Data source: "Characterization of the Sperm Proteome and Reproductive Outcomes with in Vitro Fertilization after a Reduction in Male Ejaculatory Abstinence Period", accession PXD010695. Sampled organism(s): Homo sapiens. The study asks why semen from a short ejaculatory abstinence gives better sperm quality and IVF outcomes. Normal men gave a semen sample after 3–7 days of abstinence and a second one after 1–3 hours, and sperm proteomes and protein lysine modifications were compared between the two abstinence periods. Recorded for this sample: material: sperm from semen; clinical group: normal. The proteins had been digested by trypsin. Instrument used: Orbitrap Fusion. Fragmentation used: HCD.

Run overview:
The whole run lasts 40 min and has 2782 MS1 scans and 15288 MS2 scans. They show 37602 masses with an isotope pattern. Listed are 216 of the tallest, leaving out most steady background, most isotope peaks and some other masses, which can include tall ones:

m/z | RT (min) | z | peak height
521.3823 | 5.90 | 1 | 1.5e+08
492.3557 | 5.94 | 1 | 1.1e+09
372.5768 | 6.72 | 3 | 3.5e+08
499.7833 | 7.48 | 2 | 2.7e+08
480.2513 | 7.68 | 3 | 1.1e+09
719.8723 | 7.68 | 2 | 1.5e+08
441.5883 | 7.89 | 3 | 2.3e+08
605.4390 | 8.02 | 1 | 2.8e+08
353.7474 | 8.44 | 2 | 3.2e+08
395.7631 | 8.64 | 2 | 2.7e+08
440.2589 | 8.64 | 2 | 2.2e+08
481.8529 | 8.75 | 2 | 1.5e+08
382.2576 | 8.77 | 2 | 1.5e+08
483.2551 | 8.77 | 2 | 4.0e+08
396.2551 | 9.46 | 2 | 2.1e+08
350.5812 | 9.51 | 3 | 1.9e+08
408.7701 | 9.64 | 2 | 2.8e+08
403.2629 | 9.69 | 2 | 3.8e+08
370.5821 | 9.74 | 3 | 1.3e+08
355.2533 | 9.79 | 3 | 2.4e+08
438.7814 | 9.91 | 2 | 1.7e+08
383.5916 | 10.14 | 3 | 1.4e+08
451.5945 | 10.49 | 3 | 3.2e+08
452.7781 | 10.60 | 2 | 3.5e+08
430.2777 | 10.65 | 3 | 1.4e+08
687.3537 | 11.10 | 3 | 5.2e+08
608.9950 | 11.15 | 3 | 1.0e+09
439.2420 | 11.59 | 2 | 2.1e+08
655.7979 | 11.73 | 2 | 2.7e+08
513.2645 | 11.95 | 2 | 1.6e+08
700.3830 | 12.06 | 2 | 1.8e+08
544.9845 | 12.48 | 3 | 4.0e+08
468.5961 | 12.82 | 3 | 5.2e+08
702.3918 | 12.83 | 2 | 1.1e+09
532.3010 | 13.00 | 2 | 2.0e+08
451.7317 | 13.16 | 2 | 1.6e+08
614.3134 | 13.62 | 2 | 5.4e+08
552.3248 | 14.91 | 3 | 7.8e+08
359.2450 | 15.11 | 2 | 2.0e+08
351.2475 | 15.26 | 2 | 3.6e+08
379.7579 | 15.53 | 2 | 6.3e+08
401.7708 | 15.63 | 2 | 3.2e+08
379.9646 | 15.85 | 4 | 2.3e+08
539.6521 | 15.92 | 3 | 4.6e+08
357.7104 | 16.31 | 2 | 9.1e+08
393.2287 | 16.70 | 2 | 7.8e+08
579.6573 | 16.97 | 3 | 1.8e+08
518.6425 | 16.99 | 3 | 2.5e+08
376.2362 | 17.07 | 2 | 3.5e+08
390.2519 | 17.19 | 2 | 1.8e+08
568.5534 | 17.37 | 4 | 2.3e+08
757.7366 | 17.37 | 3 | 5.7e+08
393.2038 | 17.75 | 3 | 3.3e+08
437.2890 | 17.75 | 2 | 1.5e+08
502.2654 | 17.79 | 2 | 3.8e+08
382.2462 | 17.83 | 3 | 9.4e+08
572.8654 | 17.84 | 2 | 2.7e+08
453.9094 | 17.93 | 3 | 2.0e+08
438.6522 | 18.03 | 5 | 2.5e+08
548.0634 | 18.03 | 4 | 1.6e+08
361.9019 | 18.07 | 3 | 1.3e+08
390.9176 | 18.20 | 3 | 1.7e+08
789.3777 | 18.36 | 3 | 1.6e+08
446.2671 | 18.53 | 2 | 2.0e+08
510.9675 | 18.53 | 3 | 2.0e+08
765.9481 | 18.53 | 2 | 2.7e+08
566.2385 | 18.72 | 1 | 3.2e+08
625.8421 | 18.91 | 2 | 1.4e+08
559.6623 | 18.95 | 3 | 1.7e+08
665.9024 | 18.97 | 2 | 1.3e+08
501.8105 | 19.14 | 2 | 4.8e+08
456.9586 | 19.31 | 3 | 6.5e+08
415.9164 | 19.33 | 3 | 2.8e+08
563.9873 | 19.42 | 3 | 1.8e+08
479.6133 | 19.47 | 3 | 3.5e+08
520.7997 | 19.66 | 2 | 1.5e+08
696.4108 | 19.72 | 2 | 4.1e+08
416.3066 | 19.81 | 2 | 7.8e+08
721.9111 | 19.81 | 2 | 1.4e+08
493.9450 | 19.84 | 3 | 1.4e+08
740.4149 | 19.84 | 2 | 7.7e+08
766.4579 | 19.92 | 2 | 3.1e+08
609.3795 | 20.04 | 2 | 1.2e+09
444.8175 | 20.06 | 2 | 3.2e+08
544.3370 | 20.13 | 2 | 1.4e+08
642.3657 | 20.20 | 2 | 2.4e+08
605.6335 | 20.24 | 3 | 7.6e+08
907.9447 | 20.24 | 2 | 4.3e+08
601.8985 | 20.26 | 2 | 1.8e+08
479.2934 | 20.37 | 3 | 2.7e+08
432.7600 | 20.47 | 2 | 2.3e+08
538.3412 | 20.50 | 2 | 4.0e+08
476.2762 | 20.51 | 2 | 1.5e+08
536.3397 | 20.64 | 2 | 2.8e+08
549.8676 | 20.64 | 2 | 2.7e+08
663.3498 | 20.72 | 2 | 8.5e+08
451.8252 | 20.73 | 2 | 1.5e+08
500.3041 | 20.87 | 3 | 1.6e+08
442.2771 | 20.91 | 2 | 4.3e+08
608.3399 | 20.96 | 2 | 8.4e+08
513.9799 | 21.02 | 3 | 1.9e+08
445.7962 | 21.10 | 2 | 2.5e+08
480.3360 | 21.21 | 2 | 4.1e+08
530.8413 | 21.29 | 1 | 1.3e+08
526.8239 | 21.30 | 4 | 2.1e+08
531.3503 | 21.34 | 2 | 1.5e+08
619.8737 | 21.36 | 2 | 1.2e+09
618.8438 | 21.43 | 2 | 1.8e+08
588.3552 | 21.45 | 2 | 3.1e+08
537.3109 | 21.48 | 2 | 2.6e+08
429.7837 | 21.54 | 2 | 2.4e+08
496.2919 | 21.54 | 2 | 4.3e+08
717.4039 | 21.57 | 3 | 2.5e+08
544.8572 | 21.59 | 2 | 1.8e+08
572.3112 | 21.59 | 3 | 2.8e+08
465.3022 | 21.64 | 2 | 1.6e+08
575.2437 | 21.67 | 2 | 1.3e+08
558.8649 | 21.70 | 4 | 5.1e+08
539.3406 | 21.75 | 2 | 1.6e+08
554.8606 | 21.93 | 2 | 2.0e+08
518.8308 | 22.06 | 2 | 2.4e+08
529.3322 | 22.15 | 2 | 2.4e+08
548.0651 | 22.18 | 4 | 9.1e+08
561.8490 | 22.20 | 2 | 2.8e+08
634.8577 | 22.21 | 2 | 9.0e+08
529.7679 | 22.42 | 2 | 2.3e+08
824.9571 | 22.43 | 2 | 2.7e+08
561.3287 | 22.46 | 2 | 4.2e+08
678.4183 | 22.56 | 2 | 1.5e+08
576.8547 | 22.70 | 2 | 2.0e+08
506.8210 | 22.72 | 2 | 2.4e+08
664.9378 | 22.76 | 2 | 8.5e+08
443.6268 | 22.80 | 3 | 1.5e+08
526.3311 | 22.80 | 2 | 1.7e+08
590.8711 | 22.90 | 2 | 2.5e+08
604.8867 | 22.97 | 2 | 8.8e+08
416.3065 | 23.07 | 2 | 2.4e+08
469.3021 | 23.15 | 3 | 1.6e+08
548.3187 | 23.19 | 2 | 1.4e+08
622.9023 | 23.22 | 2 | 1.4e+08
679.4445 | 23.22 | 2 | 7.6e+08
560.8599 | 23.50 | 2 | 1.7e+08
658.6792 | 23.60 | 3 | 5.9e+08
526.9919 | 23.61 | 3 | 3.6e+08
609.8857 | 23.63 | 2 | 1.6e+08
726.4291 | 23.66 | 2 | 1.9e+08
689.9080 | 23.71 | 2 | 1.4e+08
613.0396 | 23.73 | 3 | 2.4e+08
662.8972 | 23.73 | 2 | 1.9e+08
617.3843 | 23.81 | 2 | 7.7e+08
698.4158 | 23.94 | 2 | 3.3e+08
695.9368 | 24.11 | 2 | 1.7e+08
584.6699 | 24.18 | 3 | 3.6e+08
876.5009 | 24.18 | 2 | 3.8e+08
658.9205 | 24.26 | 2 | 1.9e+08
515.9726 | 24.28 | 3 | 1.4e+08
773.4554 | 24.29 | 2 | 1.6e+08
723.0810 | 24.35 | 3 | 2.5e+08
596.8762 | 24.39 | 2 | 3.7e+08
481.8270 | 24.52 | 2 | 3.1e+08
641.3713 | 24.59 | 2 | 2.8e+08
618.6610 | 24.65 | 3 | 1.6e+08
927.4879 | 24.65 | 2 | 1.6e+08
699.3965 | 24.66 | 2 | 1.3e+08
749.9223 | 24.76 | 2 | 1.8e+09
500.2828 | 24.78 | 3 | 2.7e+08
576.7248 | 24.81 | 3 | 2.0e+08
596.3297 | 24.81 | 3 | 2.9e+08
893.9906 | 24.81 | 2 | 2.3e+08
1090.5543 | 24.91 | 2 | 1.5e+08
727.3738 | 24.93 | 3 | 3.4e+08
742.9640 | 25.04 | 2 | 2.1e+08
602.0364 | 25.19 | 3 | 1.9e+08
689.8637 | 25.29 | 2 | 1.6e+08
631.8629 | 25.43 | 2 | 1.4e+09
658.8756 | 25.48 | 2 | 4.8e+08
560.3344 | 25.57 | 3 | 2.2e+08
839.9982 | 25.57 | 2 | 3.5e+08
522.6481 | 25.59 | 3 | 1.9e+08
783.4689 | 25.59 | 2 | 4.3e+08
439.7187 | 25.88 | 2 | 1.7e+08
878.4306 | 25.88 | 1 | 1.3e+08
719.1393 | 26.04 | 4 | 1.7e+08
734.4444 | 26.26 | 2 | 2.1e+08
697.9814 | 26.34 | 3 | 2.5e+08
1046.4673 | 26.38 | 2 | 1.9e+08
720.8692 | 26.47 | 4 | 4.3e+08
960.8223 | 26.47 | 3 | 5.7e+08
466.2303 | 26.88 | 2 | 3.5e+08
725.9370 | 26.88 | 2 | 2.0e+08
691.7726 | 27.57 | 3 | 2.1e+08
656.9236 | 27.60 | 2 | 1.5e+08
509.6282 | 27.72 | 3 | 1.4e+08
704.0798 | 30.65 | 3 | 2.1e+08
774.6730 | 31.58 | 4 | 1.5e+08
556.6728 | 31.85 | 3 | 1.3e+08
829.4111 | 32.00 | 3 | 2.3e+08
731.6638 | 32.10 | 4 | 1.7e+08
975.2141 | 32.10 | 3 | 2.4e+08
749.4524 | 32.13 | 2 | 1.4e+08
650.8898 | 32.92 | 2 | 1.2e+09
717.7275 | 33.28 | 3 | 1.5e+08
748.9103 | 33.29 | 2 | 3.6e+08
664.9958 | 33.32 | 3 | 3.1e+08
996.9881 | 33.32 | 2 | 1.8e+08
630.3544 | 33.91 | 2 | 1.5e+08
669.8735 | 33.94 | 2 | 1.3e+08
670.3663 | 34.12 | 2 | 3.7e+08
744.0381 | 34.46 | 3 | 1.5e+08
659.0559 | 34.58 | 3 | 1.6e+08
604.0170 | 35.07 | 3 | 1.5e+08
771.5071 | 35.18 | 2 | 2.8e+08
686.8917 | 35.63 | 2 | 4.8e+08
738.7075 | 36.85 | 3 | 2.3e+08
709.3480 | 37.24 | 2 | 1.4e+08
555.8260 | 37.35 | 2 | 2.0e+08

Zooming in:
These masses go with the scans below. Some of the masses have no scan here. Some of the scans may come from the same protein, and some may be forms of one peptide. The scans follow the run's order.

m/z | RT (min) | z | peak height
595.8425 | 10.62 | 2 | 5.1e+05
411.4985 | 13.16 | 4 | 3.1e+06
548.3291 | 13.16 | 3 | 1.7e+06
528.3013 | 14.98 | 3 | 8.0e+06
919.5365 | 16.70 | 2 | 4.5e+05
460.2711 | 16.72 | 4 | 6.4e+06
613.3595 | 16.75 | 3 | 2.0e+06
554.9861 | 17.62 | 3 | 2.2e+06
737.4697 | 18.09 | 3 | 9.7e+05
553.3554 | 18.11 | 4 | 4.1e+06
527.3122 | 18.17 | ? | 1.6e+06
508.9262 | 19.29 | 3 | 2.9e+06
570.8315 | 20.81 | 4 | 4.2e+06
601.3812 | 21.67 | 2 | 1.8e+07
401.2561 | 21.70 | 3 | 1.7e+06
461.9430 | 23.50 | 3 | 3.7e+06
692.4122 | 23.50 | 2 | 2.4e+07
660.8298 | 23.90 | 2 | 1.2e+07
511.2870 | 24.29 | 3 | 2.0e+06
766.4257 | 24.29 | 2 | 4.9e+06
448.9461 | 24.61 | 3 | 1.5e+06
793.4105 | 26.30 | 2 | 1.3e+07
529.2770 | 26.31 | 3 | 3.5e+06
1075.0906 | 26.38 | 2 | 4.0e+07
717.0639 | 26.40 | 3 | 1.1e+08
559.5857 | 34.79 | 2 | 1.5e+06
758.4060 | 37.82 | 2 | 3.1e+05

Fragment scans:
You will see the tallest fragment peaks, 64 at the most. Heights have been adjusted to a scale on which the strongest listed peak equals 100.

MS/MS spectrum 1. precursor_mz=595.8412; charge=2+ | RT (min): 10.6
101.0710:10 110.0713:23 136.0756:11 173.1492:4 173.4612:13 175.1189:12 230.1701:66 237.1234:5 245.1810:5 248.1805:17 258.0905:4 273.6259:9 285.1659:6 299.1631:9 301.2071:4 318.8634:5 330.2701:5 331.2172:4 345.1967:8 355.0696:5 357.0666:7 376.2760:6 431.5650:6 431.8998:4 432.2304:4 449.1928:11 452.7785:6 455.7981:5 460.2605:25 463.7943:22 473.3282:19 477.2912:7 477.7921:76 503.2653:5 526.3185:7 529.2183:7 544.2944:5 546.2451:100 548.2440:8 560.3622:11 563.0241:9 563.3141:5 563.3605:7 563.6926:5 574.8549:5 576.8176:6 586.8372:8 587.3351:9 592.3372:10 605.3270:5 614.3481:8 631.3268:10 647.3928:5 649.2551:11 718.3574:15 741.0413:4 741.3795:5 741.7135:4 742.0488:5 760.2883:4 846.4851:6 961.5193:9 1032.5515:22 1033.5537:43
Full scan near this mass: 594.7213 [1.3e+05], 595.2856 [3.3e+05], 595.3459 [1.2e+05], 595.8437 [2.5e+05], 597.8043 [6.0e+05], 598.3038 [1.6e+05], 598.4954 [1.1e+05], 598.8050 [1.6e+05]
Peak identities:
cleaved tag: 230.1701
y2: 473.3282
b5: 718.3574
y3: 560.3622
b4: 631.3268
precursor-17^2: 587.3351
precursor-18^2: 586.8372
y1: 376.2760
b3: 544.2944
y4: 647.3928
b1: 301.2071
ID: [+229.1629]-ANESSPK[+229.1629], probability 50%; else [+229.1629]-DSAQSPK[+229.1629], probability 20%; else anything else, probability 30%
The evidence is split between these peptides.

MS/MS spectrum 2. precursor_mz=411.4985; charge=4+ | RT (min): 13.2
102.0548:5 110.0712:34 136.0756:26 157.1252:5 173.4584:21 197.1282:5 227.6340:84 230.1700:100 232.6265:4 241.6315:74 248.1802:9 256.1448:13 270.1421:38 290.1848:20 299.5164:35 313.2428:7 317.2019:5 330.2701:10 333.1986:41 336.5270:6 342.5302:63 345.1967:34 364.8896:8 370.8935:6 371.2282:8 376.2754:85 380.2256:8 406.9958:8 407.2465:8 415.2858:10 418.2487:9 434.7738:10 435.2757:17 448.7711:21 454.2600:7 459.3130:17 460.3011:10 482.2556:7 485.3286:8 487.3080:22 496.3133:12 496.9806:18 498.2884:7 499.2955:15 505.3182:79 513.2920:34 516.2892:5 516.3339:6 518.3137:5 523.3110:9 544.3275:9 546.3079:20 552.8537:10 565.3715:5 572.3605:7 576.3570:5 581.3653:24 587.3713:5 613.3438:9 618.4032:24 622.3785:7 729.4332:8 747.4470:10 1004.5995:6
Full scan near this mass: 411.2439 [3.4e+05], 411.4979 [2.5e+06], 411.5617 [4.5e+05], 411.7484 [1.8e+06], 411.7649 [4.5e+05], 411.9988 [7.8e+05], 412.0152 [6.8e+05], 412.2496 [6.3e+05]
Peak identities:
cleaved tag: 230.1700
y1: 376.2754
y2: 505.3182
b2^2: 241.6315
b5^3: 342.5302
b3^2: 270.1421
b4^3: 299.5164
b5^2: 513.2920
b1: 345.1967
imm(H): 110.0712
y3: 618.4032
y6^2: 581.3653
y2-18: 487.3080
b4^2: 448.7711
y4: 747.4470
int. GK[+229.1629]: 415.2858
y5^2: 552.8537
int. GK[+229.1629]E: 544.3275
y4-18: 729.4332
precursor-17^4: 407.2465
precursor-18^4: 406.9958
b6^3: 380.2256
y6-18^2: 572.3605
b2: 482.2556
a2: 454.2600
a1: 317.2019
imm(E): 102.0548
b2-18^2: 232.6265
ID: [+229.1629]-DHGK[+229.1629]ELEK[+229.1629], probability 99%

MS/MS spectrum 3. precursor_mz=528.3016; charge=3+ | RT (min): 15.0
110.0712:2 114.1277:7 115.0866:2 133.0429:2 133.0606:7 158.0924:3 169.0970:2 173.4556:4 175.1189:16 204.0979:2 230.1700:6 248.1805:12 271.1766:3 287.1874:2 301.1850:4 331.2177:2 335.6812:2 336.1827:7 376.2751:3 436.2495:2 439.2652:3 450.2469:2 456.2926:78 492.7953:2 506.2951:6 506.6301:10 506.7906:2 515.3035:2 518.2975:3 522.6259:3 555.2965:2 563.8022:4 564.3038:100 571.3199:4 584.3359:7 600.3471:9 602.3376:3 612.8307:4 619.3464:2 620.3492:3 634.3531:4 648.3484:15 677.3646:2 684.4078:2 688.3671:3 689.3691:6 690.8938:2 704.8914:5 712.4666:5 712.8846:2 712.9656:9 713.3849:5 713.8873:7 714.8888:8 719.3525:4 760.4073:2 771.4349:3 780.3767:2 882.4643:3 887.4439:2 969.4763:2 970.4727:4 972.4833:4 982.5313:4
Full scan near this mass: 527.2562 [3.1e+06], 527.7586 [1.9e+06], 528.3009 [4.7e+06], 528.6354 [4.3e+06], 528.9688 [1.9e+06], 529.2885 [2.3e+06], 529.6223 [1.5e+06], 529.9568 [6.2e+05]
Peak identities:
b8^2: 564.3038
y4: 456.2926
y1: 175.1189
b10^2: 648.3484
b3-17: 584.3359
cleaved tag: 230.1700
b11^2: 704.8914
b3^2: 301.1850
y5: 571.3199
y9: 982.5313
b9^2: 612.8307
y7: 771.4349
y4-17: 439.2652
b6-17: 882.4643
precursor-17^3: 522.6259
y1-17: 158.0924
y2-17: 271.1766
b8-18^2: 555.2965
int. PA: 169.0970
b7^2: 506.7906
b6^2: 450.2469
y6: 684.4078
b1: 331.2177
ID: [+229.1629]-TNRPNSIDPALR, probability 99%

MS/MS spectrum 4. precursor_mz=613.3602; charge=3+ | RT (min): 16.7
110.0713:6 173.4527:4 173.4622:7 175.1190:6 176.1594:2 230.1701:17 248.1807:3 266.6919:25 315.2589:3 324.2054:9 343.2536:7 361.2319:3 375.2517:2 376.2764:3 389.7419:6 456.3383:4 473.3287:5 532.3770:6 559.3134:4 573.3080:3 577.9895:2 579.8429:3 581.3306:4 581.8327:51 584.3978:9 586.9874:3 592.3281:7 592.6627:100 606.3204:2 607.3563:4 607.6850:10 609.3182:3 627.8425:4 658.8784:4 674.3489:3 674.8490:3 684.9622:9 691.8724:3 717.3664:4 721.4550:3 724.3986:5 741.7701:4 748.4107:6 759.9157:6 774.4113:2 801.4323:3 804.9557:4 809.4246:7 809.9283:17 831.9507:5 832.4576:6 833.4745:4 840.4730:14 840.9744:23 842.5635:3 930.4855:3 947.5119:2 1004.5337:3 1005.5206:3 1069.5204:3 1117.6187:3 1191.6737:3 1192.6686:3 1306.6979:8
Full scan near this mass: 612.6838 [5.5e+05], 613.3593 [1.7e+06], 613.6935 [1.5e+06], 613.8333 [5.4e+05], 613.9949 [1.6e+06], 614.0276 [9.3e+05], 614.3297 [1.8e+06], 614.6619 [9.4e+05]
Peak identities:
y2^2: 266.6919
cleaved tag: 230.1701
precursor-17^3: 607.6850
y3^2: 324.2054
b3: 584.3978
b10: 1306.6979
b1: 343.2536
y1: 175.1190
imm(H): 110.0713
y11^2: 748.4107
y2: 532.3770
b5^2: 389.7419
y5: 833.4745
y9^2: 627.8425
precursor-18^3: 607.3563
b2: 456.3383
y8^2: 559.3134
y8: 1117.6187
b9 M+1: 1192.6686
b9: 1191.6737
a1: 315.2589
y6-17: 930.4855
y10^2: 691.8724
b4^2: 361.2319
b4: 721.4550
y6: 947.5119
ID: [+229.1629]-LLQHGINADDK[+229.1629]R, probability 99%

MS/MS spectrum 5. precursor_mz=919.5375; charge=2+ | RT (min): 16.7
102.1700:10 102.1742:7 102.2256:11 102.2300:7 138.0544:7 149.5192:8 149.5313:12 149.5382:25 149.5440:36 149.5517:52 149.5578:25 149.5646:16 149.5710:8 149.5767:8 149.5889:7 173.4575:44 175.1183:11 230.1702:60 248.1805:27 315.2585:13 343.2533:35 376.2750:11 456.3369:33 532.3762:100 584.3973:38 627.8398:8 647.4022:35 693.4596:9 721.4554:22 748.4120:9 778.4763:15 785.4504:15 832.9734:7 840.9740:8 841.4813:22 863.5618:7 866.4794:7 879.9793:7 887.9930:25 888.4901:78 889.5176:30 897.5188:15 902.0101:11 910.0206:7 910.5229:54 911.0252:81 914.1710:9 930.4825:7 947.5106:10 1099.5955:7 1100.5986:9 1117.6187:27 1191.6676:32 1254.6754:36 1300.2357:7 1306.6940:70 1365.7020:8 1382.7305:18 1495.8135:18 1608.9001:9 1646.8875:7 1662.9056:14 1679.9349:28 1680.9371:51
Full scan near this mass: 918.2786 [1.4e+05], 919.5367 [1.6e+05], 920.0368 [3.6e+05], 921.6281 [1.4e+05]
Same neutral mass as scan 4, in a different charge state and at about the same time. The peaks in common include scan 4's b9, b10, y1, y2, y6, y8, y9^2 and y11^2.
Peak identities:
y2: 532.3762
precursor-17^2: 911.0252
b10: 1306.6940
cleaved tag: 230.1702
precursor-18^2: 910.5229
b3: 584.3973
y9: 1254.6754
b1: 343.2533
y3: 647.4022
b2: 456.3369
b9: 1191.6676
y8: 1117.6187
b4: 721.4554
y11: 1495.8135
y10: 1382.7305
b5: 778.4763
a1: 315.2585
y1: 175.1183
y6: 947.5106
y8-17: 1100.5986
a4: 693.4596
y11^2: 748.4120
y9^2: 627.8398
y10-17: 1365.7020
y6-17: 930.4825
y8-18: 1099.5955
ID: [+229.1629]-LLQHGINADDK[+229.1629]R, probability 99%

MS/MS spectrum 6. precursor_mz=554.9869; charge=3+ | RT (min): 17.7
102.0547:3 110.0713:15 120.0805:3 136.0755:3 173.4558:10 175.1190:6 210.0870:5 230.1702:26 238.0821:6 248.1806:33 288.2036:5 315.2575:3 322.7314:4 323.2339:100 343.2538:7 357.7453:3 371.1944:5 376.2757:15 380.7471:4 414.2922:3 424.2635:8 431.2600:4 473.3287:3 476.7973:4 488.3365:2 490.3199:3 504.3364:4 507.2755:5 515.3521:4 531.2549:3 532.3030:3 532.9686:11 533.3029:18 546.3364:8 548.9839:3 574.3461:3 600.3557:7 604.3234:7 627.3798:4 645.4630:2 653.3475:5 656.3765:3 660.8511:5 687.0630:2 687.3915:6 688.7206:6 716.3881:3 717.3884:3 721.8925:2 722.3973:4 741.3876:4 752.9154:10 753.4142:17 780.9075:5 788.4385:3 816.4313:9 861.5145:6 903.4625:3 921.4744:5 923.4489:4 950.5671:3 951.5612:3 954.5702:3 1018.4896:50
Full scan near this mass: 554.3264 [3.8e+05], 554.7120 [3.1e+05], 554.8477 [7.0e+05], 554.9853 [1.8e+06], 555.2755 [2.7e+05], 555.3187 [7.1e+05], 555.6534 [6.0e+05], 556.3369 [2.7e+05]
Peak identities:
y3^2: 323.2339
b8: 1018.4896
cleaved tag: 230.1702
y1: 376.2757
b6: 816.4313
y5^2: 424.2635
b1: 343.2538
b4: 600.3557
b5: 687.3915
y10^2: 660.8511
y4^2: 380.7471
y2-17: 515.3521
b7: 903.4625
a1: 315.2575
imm(E): 102.0547
a6: 788.4385
y7^2: 532.3030
precursor-18^3: 548.9839
b2: 414.2922
y3: 645.4630
ID: [+229.1629]-LAGESESN[+0.9840]LRK[+229.1629], probability 99%

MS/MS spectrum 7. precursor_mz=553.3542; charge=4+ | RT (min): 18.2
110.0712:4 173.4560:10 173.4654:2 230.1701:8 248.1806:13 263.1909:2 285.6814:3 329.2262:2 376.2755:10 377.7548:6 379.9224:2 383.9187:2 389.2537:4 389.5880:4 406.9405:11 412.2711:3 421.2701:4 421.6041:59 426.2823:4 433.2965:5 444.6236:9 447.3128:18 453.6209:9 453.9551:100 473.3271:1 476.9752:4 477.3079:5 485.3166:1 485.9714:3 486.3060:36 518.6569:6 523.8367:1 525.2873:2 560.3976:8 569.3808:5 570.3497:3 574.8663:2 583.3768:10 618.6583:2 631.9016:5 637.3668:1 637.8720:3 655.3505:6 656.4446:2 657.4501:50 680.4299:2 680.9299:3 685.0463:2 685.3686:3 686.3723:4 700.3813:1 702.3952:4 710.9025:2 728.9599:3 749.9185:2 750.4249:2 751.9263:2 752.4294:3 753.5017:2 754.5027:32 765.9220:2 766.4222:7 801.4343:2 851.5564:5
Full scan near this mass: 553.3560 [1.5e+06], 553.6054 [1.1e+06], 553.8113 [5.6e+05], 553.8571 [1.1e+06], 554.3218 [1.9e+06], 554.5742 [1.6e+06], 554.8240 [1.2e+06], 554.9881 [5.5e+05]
Peak identities:
b8^3: 453.9551
b7^3: 421.6041
y4: 657.4501
b9^3: 486.3060
y5: 754.5027
y2: 447.3128
b6^2: 583.3768
y1: 376.2755
y3: 560.3976
cleaved tag: 230.1701
b10^3: 518.6569
y5^2: 377.7548
b7^2: 631.9016
y6: 851.5564
b6^3 M+1: 389.5880
b6^3: 389.2537
y6^2: 426.2823
b8^2 M+1: 680.9299
b9^2: 728.9599
b8^2: 680.4299
y4^2: 329.2262
b6-17^2: 574.8663
b4^2: 485.3166
ID: [+229.1629]-RPEK[+229.1629]PVPPPPPIAK[+229.1629], probability 99%

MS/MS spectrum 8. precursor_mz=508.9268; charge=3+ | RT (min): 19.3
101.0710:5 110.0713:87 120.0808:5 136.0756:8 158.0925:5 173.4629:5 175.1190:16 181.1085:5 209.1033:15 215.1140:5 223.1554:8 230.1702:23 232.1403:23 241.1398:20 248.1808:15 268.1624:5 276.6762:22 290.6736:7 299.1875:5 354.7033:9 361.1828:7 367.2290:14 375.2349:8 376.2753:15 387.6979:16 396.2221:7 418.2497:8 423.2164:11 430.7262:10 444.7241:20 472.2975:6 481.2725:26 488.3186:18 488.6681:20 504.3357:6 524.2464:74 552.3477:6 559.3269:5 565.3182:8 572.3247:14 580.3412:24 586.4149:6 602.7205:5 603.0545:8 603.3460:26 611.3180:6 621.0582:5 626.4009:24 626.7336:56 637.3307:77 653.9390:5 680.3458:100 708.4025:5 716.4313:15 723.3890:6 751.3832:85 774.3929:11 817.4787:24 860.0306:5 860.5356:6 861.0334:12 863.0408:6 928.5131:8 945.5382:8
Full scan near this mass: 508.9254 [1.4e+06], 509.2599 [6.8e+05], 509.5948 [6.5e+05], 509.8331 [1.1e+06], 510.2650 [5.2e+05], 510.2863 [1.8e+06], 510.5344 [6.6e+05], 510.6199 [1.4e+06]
Peak identities:
b4: 680.3458
imm(H): 110.0713
b5: 751.3832
y5: 637.3307
y4: 524.2464
y2: 232.1403
cleaved tag: 230.1702
b6^2: 444.7241
y6^2: 387.6979
y1: 175.1190
int. AH: 209.1033
y6: 774.3929
y7^2: 423.2164
imm(Y): 136.0756
b3: 565.3182
b2: 418.2497
y3: 361.1828
a5: 723.3890
y1-17: 158.0925
imm(F): 120.0808
int. AH-28: 181.1085
y2-17: 215.1140
ID: [+229.1629]-STFDAHIYEGR, probability 99%

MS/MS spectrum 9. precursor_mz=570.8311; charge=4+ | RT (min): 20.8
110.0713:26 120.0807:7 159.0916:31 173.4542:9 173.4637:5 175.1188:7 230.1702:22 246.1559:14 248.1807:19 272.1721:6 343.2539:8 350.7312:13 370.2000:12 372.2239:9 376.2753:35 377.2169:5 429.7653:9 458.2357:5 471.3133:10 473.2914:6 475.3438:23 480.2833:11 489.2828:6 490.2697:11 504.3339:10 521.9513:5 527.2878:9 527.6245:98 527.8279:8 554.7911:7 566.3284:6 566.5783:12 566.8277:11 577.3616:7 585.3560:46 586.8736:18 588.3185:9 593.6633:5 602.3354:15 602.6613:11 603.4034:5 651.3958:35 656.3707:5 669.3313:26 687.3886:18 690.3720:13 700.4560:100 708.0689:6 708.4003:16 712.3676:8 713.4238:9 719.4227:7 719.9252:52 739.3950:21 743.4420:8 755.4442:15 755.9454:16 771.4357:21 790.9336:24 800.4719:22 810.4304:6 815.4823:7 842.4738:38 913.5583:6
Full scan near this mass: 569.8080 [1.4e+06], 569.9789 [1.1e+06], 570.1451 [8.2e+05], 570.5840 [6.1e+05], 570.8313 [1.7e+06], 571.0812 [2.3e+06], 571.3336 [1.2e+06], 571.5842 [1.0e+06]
Peak identities:
y4: 700.4560
b9^3: 527.6245
y8^2: 719.9252
b3: 585.3560
b5: 842.4738
y7^2: 651.3958
y1: 376.2753
imm(W): 159.0916
imm(H): 110.0713
b9^2: 790.9336
y2: 475.3438
cleaved tag: 230.1702
int. HEK[+229.1629]D: 739.3950
b4: 771.4357
y6^2: 586.8736
y9^2 M+1: 755.9454
y9^2: 755.4442
int. EK[+229.1629]D: 602.3354
y4^2: 350.7312
precursor-17^4: 566.5783
b11^3: 602.6613
y8^3: 480.2833
b6^2: 490.2697
precursor-17^4 M+1: 566.8277
b2: 471.3133
a4: 743.4420
b1: 343.2539
b7^2: 554.7911
y5: 815.4823
precursor-18^4: 566.3284
b8^3: 489.2828
int. K[+229.1629]D: 473.2914
y3: 603.4034
ID: [+229.1629]-LQNWAHEK[+229.1629]DPQVK[+229.1629], probability 99%

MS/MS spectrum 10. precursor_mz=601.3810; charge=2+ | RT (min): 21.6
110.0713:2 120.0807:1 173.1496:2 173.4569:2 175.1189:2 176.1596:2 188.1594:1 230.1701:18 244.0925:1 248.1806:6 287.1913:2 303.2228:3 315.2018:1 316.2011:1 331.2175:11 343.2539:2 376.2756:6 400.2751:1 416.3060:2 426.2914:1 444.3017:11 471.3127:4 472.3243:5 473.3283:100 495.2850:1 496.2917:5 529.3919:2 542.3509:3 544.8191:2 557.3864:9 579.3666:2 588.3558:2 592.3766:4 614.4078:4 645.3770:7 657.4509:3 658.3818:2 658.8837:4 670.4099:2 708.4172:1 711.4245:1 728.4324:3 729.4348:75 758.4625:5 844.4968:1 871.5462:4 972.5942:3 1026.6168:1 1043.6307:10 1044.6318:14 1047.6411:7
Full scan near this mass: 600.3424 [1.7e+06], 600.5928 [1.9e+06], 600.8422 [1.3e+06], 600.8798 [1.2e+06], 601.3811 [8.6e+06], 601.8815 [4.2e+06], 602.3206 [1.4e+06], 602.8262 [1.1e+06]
Peak identities:
y2: 473.3283
b5: 729.4348
cleaved tag: 230.1701
b2: 444.3017
b1: 331.2175
b3: 557.3864
y4: 645.3770
y1: 376.2756
y5: 758.4625
y6: 871.5462
precursor-18^2: 592.3766
b4: 614.4078
a1: 303.2228
a2: 416.3060
y3: 588.3558
a3: 529.3919
b2-18: 426.2914
b5-18: 711.4245
ID: [+229.1629]-TLLGDPK[+229.1629], probability 99%

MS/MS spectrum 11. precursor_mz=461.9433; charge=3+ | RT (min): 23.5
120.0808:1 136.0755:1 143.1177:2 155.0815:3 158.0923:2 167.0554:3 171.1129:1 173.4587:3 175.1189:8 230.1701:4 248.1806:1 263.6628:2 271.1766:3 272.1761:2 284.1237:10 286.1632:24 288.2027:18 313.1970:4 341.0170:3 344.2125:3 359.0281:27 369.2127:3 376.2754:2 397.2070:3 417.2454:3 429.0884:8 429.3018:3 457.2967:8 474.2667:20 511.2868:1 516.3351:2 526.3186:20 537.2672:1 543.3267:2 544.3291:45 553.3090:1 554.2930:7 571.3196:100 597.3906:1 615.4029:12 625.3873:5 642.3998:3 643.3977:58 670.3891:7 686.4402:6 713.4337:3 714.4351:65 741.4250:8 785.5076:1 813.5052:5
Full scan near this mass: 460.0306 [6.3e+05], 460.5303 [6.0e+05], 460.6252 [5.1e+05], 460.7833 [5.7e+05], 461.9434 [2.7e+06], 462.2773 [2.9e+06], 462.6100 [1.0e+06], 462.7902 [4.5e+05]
Peak identities:
y5: 571.3196
b6: 714.4351
b5: 643.3977
b4: 544.3291
y5^2: 286.1632
y4: 474.2667
b4-18: 526.3186
y2: 288.2027
a5: 615.4029
int. PGE: 284.1237
y1: 175.1189
y7: 741.4250
b3: 457.2967
y5-17: 554.2930
y6: 670.3891
a6: 686.4402
b5-18: 625.3873
b7: 813.5052
cleaved tag: 230.1701
int. PG: 155.0815
b2: 344.2125
a3: 429.3018
int. PGEI: 397.2070
y3: 417.2454
y2-17: 271.1766
a4: 516.3351
int. GL-28: 143.1177
y1-17: 158.0923
a7: 785.5076
y5-18: 553.3090
int. GL: 171.1129
ID: [+229.1629]-GGLSVAVPGEIR, probability 99%

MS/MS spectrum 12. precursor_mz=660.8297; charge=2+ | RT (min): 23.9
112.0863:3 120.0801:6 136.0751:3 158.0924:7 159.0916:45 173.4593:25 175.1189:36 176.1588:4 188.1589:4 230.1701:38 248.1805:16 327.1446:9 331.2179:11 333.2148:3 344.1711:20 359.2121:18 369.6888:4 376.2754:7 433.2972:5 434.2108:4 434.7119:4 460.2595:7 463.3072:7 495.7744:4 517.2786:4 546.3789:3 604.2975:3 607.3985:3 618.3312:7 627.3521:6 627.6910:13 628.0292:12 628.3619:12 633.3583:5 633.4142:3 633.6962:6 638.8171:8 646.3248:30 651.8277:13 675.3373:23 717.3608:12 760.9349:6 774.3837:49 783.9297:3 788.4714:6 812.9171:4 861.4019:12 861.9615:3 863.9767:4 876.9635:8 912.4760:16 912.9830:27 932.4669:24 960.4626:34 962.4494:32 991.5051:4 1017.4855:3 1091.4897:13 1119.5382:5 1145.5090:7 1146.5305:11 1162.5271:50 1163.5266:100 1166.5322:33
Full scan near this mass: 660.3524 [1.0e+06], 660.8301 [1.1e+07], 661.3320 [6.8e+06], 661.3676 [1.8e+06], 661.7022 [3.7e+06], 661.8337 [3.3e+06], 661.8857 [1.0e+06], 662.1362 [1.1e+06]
Peak identities:
b6: 774.3837
imm(W): 159.0916
cleaved tag: 230.1701
y1: 175.1189
b7: 960.4626
y8: 962.4494
b4: 646.3248
a7: 932.4669
y5: 675.3373
y2-17: 344.1711
b1: 359.2121
precursor-18^2: 651.8277
b5: 717.3608
y7: 861.4019
a1: 331.2179
b8: 1146.5305
b2: 460.2595
y1-17: 158.0924
a4: 618.3312
b3: 517.2786
imm(R-17): 112.0863
y4: 604.2975
ID: [+229.1629]-ETGEAGWWR, probability 99%

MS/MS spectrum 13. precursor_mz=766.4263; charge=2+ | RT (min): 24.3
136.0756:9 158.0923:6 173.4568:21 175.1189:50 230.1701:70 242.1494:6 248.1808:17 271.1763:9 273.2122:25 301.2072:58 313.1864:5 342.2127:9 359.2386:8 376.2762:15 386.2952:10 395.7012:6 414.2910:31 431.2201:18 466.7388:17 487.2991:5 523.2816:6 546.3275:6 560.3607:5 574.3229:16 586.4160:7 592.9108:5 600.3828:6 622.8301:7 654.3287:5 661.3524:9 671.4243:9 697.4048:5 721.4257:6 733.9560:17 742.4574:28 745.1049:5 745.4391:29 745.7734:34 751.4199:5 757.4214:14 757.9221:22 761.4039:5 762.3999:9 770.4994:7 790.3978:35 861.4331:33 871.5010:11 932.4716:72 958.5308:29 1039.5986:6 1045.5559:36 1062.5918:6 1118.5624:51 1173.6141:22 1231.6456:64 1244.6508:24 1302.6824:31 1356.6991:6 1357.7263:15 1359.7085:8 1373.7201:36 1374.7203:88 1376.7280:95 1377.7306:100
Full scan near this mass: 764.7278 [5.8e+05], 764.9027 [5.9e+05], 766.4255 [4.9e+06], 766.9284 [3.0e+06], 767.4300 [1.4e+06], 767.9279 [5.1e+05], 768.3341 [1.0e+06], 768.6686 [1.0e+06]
Peak identities:
b7: 932.4716
cleaved tag: 230.1701
y11: 1231.6456
b1: 301.2072
y10: 1118.5624
y1: 175.1189
b8: 1045.5559
b5: 790.3978
b6: 861.4331
b2: 414.2910
y9: 958.5308
y7: 742.4574
a1: 273.2122
b10: 1244.6508
precursor-18^2 M+1: 757.9221
b9: 1173.6141
b3: 574.3229
b11: 1357.7263
precursor-18^2: 757.4214
y8: 871.5010
a2: 386.2952
a5: 762.3999
y2-17: 271.1763
y6: 671.4243
y3-17: 342.2127
b4: 661.3524
y3: 359.2386
y5: 600.3828
int. LQ: 242.1494
a3: 546.3275
y1-17: 158.0923
int. ALQ: 313.1864
y4: 487.2991
ID: [+229.1629]-ALC[+57.0215]SEAALQAIR, probability 99%

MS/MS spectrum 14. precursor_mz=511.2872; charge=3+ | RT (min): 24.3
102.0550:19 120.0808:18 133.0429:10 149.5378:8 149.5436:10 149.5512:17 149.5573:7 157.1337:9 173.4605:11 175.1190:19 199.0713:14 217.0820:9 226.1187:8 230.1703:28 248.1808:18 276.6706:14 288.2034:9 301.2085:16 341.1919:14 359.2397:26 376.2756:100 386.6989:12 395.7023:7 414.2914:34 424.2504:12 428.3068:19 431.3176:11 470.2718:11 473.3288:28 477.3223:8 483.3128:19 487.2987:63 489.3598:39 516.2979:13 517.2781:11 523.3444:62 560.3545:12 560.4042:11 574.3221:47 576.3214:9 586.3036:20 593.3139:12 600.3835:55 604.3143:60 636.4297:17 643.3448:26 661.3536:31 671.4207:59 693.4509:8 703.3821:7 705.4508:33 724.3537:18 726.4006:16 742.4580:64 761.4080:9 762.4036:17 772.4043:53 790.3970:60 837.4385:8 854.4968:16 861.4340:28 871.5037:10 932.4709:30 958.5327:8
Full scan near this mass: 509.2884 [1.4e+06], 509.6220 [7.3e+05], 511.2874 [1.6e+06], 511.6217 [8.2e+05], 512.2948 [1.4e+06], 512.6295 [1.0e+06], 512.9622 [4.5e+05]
Same neutral mass as scan 13, in a different charge state and at about the same time. Shared peaks include that scan's y1, y3, y4, y5, y6, y7, y8 and y9.
Peak identities:
y7: 742.4580
y4: 487.2987
b5: 790.3970
y6: 671.4207
y5: 600.3835
b3: 574.3221
b2: 414.2914
b4: 661.3536
b7: 932.4709
b6: 861.4340
cleaved tag: 230.1703
y3: 359.2397
b4-18: 643.3448
y1: 175.1190
imm(E): 102.0550
a5: 762.4036
b1: 301.2085
int. SE-18: 199.0713
y4-17: 470.2718
imm(C(cam)): 133.0429
y8: 871.5037
y2: 288.2034
int. SE: 217.0820
y9: 958.5327
ID: [+229.1629]-ALC[+57.0215]SEAALQAIR, probability 99%

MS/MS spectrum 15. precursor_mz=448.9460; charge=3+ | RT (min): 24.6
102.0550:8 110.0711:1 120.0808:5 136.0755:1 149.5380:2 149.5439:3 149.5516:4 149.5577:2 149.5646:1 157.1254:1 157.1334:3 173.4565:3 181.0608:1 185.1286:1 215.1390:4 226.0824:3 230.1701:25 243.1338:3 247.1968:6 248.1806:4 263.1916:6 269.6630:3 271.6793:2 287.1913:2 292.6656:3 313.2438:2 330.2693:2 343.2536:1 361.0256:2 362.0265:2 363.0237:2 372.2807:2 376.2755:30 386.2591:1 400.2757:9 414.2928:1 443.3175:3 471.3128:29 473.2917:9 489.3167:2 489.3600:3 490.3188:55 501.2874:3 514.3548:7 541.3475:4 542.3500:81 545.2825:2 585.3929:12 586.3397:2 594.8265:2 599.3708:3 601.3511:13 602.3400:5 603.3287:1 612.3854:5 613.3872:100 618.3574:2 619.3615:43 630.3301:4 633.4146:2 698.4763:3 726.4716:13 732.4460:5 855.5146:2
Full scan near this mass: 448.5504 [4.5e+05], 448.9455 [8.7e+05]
Peak identities:
b5: 613.3872
b4: 542.3500
y2: 490.3188
y3: 619.3615
y1: 376.2755
b3: 471.3128
cleaved tag: 230.1701
b6: 726.4716
y3-18: 601.3511
a5: 585.3929
y2-17: 473.2917
b2: 400.2757
imm(E): 102.0550
a4: 514.3548
y4: 732.4460
y3-17: 602.3400
int. LE-28: 215.1390
int. LE: 243.1338
int. LA-28: 157.1334
a3: 443.3175
a6: 698.4763
a2: 372.2807
b1: 287.1913
b7: 855.5146
int. LA: 185.1286
ID: [+229.1629]-GLAAALENK[+229.1629], probability 99%

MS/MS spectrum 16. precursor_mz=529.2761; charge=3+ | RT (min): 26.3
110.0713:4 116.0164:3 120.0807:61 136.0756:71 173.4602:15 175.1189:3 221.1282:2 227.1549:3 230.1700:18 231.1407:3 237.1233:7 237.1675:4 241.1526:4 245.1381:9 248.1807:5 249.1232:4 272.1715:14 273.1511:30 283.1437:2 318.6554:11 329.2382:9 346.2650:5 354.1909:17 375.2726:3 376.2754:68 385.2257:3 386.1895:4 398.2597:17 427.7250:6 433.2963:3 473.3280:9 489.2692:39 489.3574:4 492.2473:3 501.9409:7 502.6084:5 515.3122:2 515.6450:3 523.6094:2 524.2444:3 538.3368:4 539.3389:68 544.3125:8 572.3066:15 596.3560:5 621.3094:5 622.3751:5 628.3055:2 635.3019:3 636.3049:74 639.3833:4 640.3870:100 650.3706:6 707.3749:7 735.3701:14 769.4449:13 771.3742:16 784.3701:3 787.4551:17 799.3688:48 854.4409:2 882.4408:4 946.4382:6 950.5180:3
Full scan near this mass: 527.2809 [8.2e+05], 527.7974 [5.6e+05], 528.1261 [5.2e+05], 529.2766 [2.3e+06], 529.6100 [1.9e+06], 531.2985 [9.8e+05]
Peak identities:
y3: 640.3870
b3: 636.3049
imm(Y): 136.0756
y1: 376.2754
y2: 539.3389
imm(F): 120.0807
b4: 799.3688
b2: 489.2692
cleaved tag: 230.1700
y4: 787.4551
a4: 771.3742
b3-64: 572.3066
b4-64: 735.3701
y4-18: 769.4449
b1: 329.2382
b5: 946.4382
y3-18: 622.3751
b5-64: 882.4408
int. FT: 249.1232
y4-18^2: 385.2257
y5: 950.5180
int. FT-28: 221.1282
ID: [+229.1629]-VC[+57.0215]M[+15.9949]YFTYK[+229.1629], probability 99%

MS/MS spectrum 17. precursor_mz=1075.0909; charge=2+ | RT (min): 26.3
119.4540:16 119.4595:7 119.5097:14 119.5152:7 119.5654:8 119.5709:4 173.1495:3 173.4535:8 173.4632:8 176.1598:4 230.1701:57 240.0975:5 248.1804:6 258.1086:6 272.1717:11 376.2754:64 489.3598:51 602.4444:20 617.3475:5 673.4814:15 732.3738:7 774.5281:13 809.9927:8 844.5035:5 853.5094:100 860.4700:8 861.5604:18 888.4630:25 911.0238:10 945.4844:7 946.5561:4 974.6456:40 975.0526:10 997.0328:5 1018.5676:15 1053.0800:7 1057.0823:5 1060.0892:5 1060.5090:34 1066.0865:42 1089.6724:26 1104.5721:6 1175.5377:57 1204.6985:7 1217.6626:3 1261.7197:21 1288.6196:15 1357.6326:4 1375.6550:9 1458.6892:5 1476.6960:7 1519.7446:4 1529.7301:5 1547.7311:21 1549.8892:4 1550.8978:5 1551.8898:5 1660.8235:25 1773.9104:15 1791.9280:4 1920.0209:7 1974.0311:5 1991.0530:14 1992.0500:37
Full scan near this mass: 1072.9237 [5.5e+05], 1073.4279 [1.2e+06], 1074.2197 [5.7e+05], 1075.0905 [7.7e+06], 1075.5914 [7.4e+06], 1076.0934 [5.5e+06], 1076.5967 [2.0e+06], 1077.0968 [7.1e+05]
Peak identities:
y12^2: 853.5094
y1: 376.2754
b10: 1175.5377
cleaved tag: 230.1701
y2: 489.3598
precursor-18^2: 1066.0865
y7: 974.6456
b9: 1060.5090
y8: 1089.6724
b7: 888.4630
b15: 1660.8235
b14: 1547.7311
y10: 1261.7197
y3: 602.4444
y6: 861.5604
y16^2: 1018.5676
b16: 1773.9104
y4: 673.4814
b11: 1288.6196
y5: 774.5281
y15^2: 975.0526
y13^2: 911.0238
b12: 1375.6550
y11^2: 809.9927
a7: 860.4700
b8: 945.4844
b13: 1476.6960
y9: 1204.6985
b3: 258.1086
b14-18: 1529.7301
b13-18: 1458.6892
y12-18^2: 844.5035
b3-18: 240.0975
int. DSK[+229.1629]G: 617.3475
b12-18: 1357.6326
a14: 1519.7446
ID: [+42.0106]-ASGADSK[+229.1629]GDDLSTAILK[+229.1629], probability 99%

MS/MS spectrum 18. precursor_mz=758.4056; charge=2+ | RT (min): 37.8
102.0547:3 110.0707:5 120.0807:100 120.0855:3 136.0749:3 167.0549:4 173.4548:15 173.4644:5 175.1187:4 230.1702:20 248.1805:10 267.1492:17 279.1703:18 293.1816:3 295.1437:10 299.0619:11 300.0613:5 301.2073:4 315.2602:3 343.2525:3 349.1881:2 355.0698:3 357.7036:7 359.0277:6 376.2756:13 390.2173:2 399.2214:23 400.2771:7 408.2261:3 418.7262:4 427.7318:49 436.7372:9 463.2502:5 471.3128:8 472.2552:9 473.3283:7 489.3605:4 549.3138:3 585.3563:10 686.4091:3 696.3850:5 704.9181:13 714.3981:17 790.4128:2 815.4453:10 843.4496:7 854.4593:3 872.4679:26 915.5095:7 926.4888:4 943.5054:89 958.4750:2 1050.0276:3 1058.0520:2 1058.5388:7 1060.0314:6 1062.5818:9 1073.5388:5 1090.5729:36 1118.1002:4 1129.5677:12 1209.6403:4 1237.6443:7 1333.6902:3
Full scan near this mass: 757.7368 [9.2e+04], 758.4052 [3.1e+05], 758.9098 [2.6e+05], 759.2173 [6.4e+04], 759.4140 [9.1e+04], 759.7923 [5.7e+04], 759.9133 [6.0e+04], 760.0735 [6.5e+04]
Peak identities:
imm(F): 120.0807
b8: 943.5054
b9: 1090.5729
b7: 872.4679
cleaved tag: 230.1702
y2: 279.1703
int. FF-28: 267.1492
b5: 714.3981
int. FF: 295.1437
b6: 815.4453
b4: 585.3563
a9: 1062.5818
b3: 471.3128
b2: 400.2771
b10: 1237.6443
a8: 915.5095
b5-18: 696.3850
b9-17: 1073.5388
b1: 301.2073
a10: 1209.6403
y3-18: 408.2261
imm(E): 102.0547
b7-18: 854.4593
ID: [+229.1629]-AVANETGAFFFL, probability 99%

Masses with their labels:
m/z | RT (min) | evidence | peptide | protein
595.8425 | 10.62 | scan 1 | [+229.1629]-ANESSPK[+229.1629] (uncertain) | -
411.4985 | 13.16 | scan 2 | [+229.1629]-DHGK[+229.1629]ELEK[+229.1629] | CD2AP
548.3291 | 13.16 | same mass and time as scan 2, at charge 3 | [+229.1629]-DHGK[+229.1629]ELEK[+229.1629] | CD2AP
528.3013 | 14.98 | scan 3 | [+229.1629]-TNRPNSIDPALR | VCP
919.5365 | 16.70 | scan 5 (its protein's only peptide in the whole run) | [+229.1629]-LLQHGINADDK[+229.1629]R | IPO9 (rests on one peptide)
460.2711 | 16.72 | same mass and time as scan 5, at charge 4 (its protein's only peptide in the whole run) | [+229.1629]-LLQHGINADDK[+229.1629]R | IPO9 (rests on one peptide)
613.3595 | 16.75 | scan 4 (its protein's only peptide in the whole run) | [+229.1629]-LLQHGINADDK[+229.1629]R | IPO9 (rests on one peptide)
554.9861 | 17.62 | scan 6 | [+229.1629]-LAGESESN[+0.9840]LRK[+229.1629] | VCP
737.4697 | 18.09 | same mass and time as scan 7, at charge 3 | [+229.1629]-RPEK[+229.1629]PVPPPPPIAK[+229.1629] | CD2AP
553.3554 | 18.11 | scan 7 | [+229.1629]-RPEK[+229.1629]PVPPPPPIAK[+229.1629] | CD2AP
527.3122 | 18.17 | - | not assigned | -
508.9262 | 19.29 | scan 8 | [+229.1629]-STFDAHIYEGR | PRKCD
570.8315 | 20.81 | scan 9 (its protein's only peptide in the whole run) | [+229.1629]-LQNWAHEK[+229.1629]DPQVK[+229.1629] | VPS11 (rests on one peptide)
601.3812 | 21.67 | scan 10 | [+229.1629]-TLLGDPK[+229.1629] | GGT1 (or a close relative)
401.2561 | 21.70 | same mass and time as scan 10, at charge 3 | [+229.1629]-TLLGDPK[+229.1629] | GGT1 (or a close relative)
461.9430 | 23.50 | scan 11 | [+229.1629]-GGLSVAVPGEIR | GGT1 (or a close relative)
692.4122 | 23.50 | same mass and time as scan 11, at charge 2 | [+229.1629]-GGLSVAVPGEIR | GGT1 (or a close relative)
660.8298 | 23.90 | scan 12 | [+229.1629]-ETGEAGWWR | CD2AP
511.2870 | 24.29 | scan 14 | [+229.1629]-ALC[+57.0215]SEAALQAIR | VCP
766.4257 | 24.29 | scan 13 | [+229.1629]-ALC[+57.0215]SEAALQAIR | VCP
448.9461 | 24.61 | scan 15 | [+229.1629]-GLAAALENK[+229.1629] | GGT1
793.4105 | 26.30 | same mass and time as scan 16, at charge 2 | [+229.1629]-VC[+57.0215]M[+15.9949]YFTYK[+229.1629] | ELOC
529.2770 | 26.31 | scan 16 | [+229.1629]-VC[+57.0215]M[+15.9949]YFTYK[+229.1629] | ELOC
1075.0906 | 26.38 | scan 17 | [+42.0106]-ASGADSK[+229.1629]GDDLSTAILK[+229.1629] | VCP
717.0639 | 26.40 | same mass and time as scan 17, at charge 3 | [+42.0106]-ASGADSK[+229.1629]GDDLSTAILK[+229.1629] | VCP
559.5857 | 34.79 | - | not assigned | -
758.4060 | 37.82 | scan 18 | [+229.1629]-AVANETGAFFFL | VCP

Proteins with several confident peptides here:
- Scans 2, 7 and 12: 3 peptides of CD2-associated protein (CD2AP, Q9Y5K6). These scans cover residues 302-310, 412-425 and 603-610 of its 639 residues.
- Scans 3, 6, 13, 14, 17 and 18: 5 peptides of Transitional endoplasmic reticulum ATPase (VCP, P55072). These scans cover residues 2-18, 257-268, 278-288, 347-358 and 413-424 of its 806 residues.
- Scans 10, 11 and 15: 3 peptides of Glutathione hydrolase 1 proenzyme (GGT1, P19440). These scans cover residues 128-139, 173-181 and 328-334 of its 569 residues. 2 of the peptides could also come from a close relative.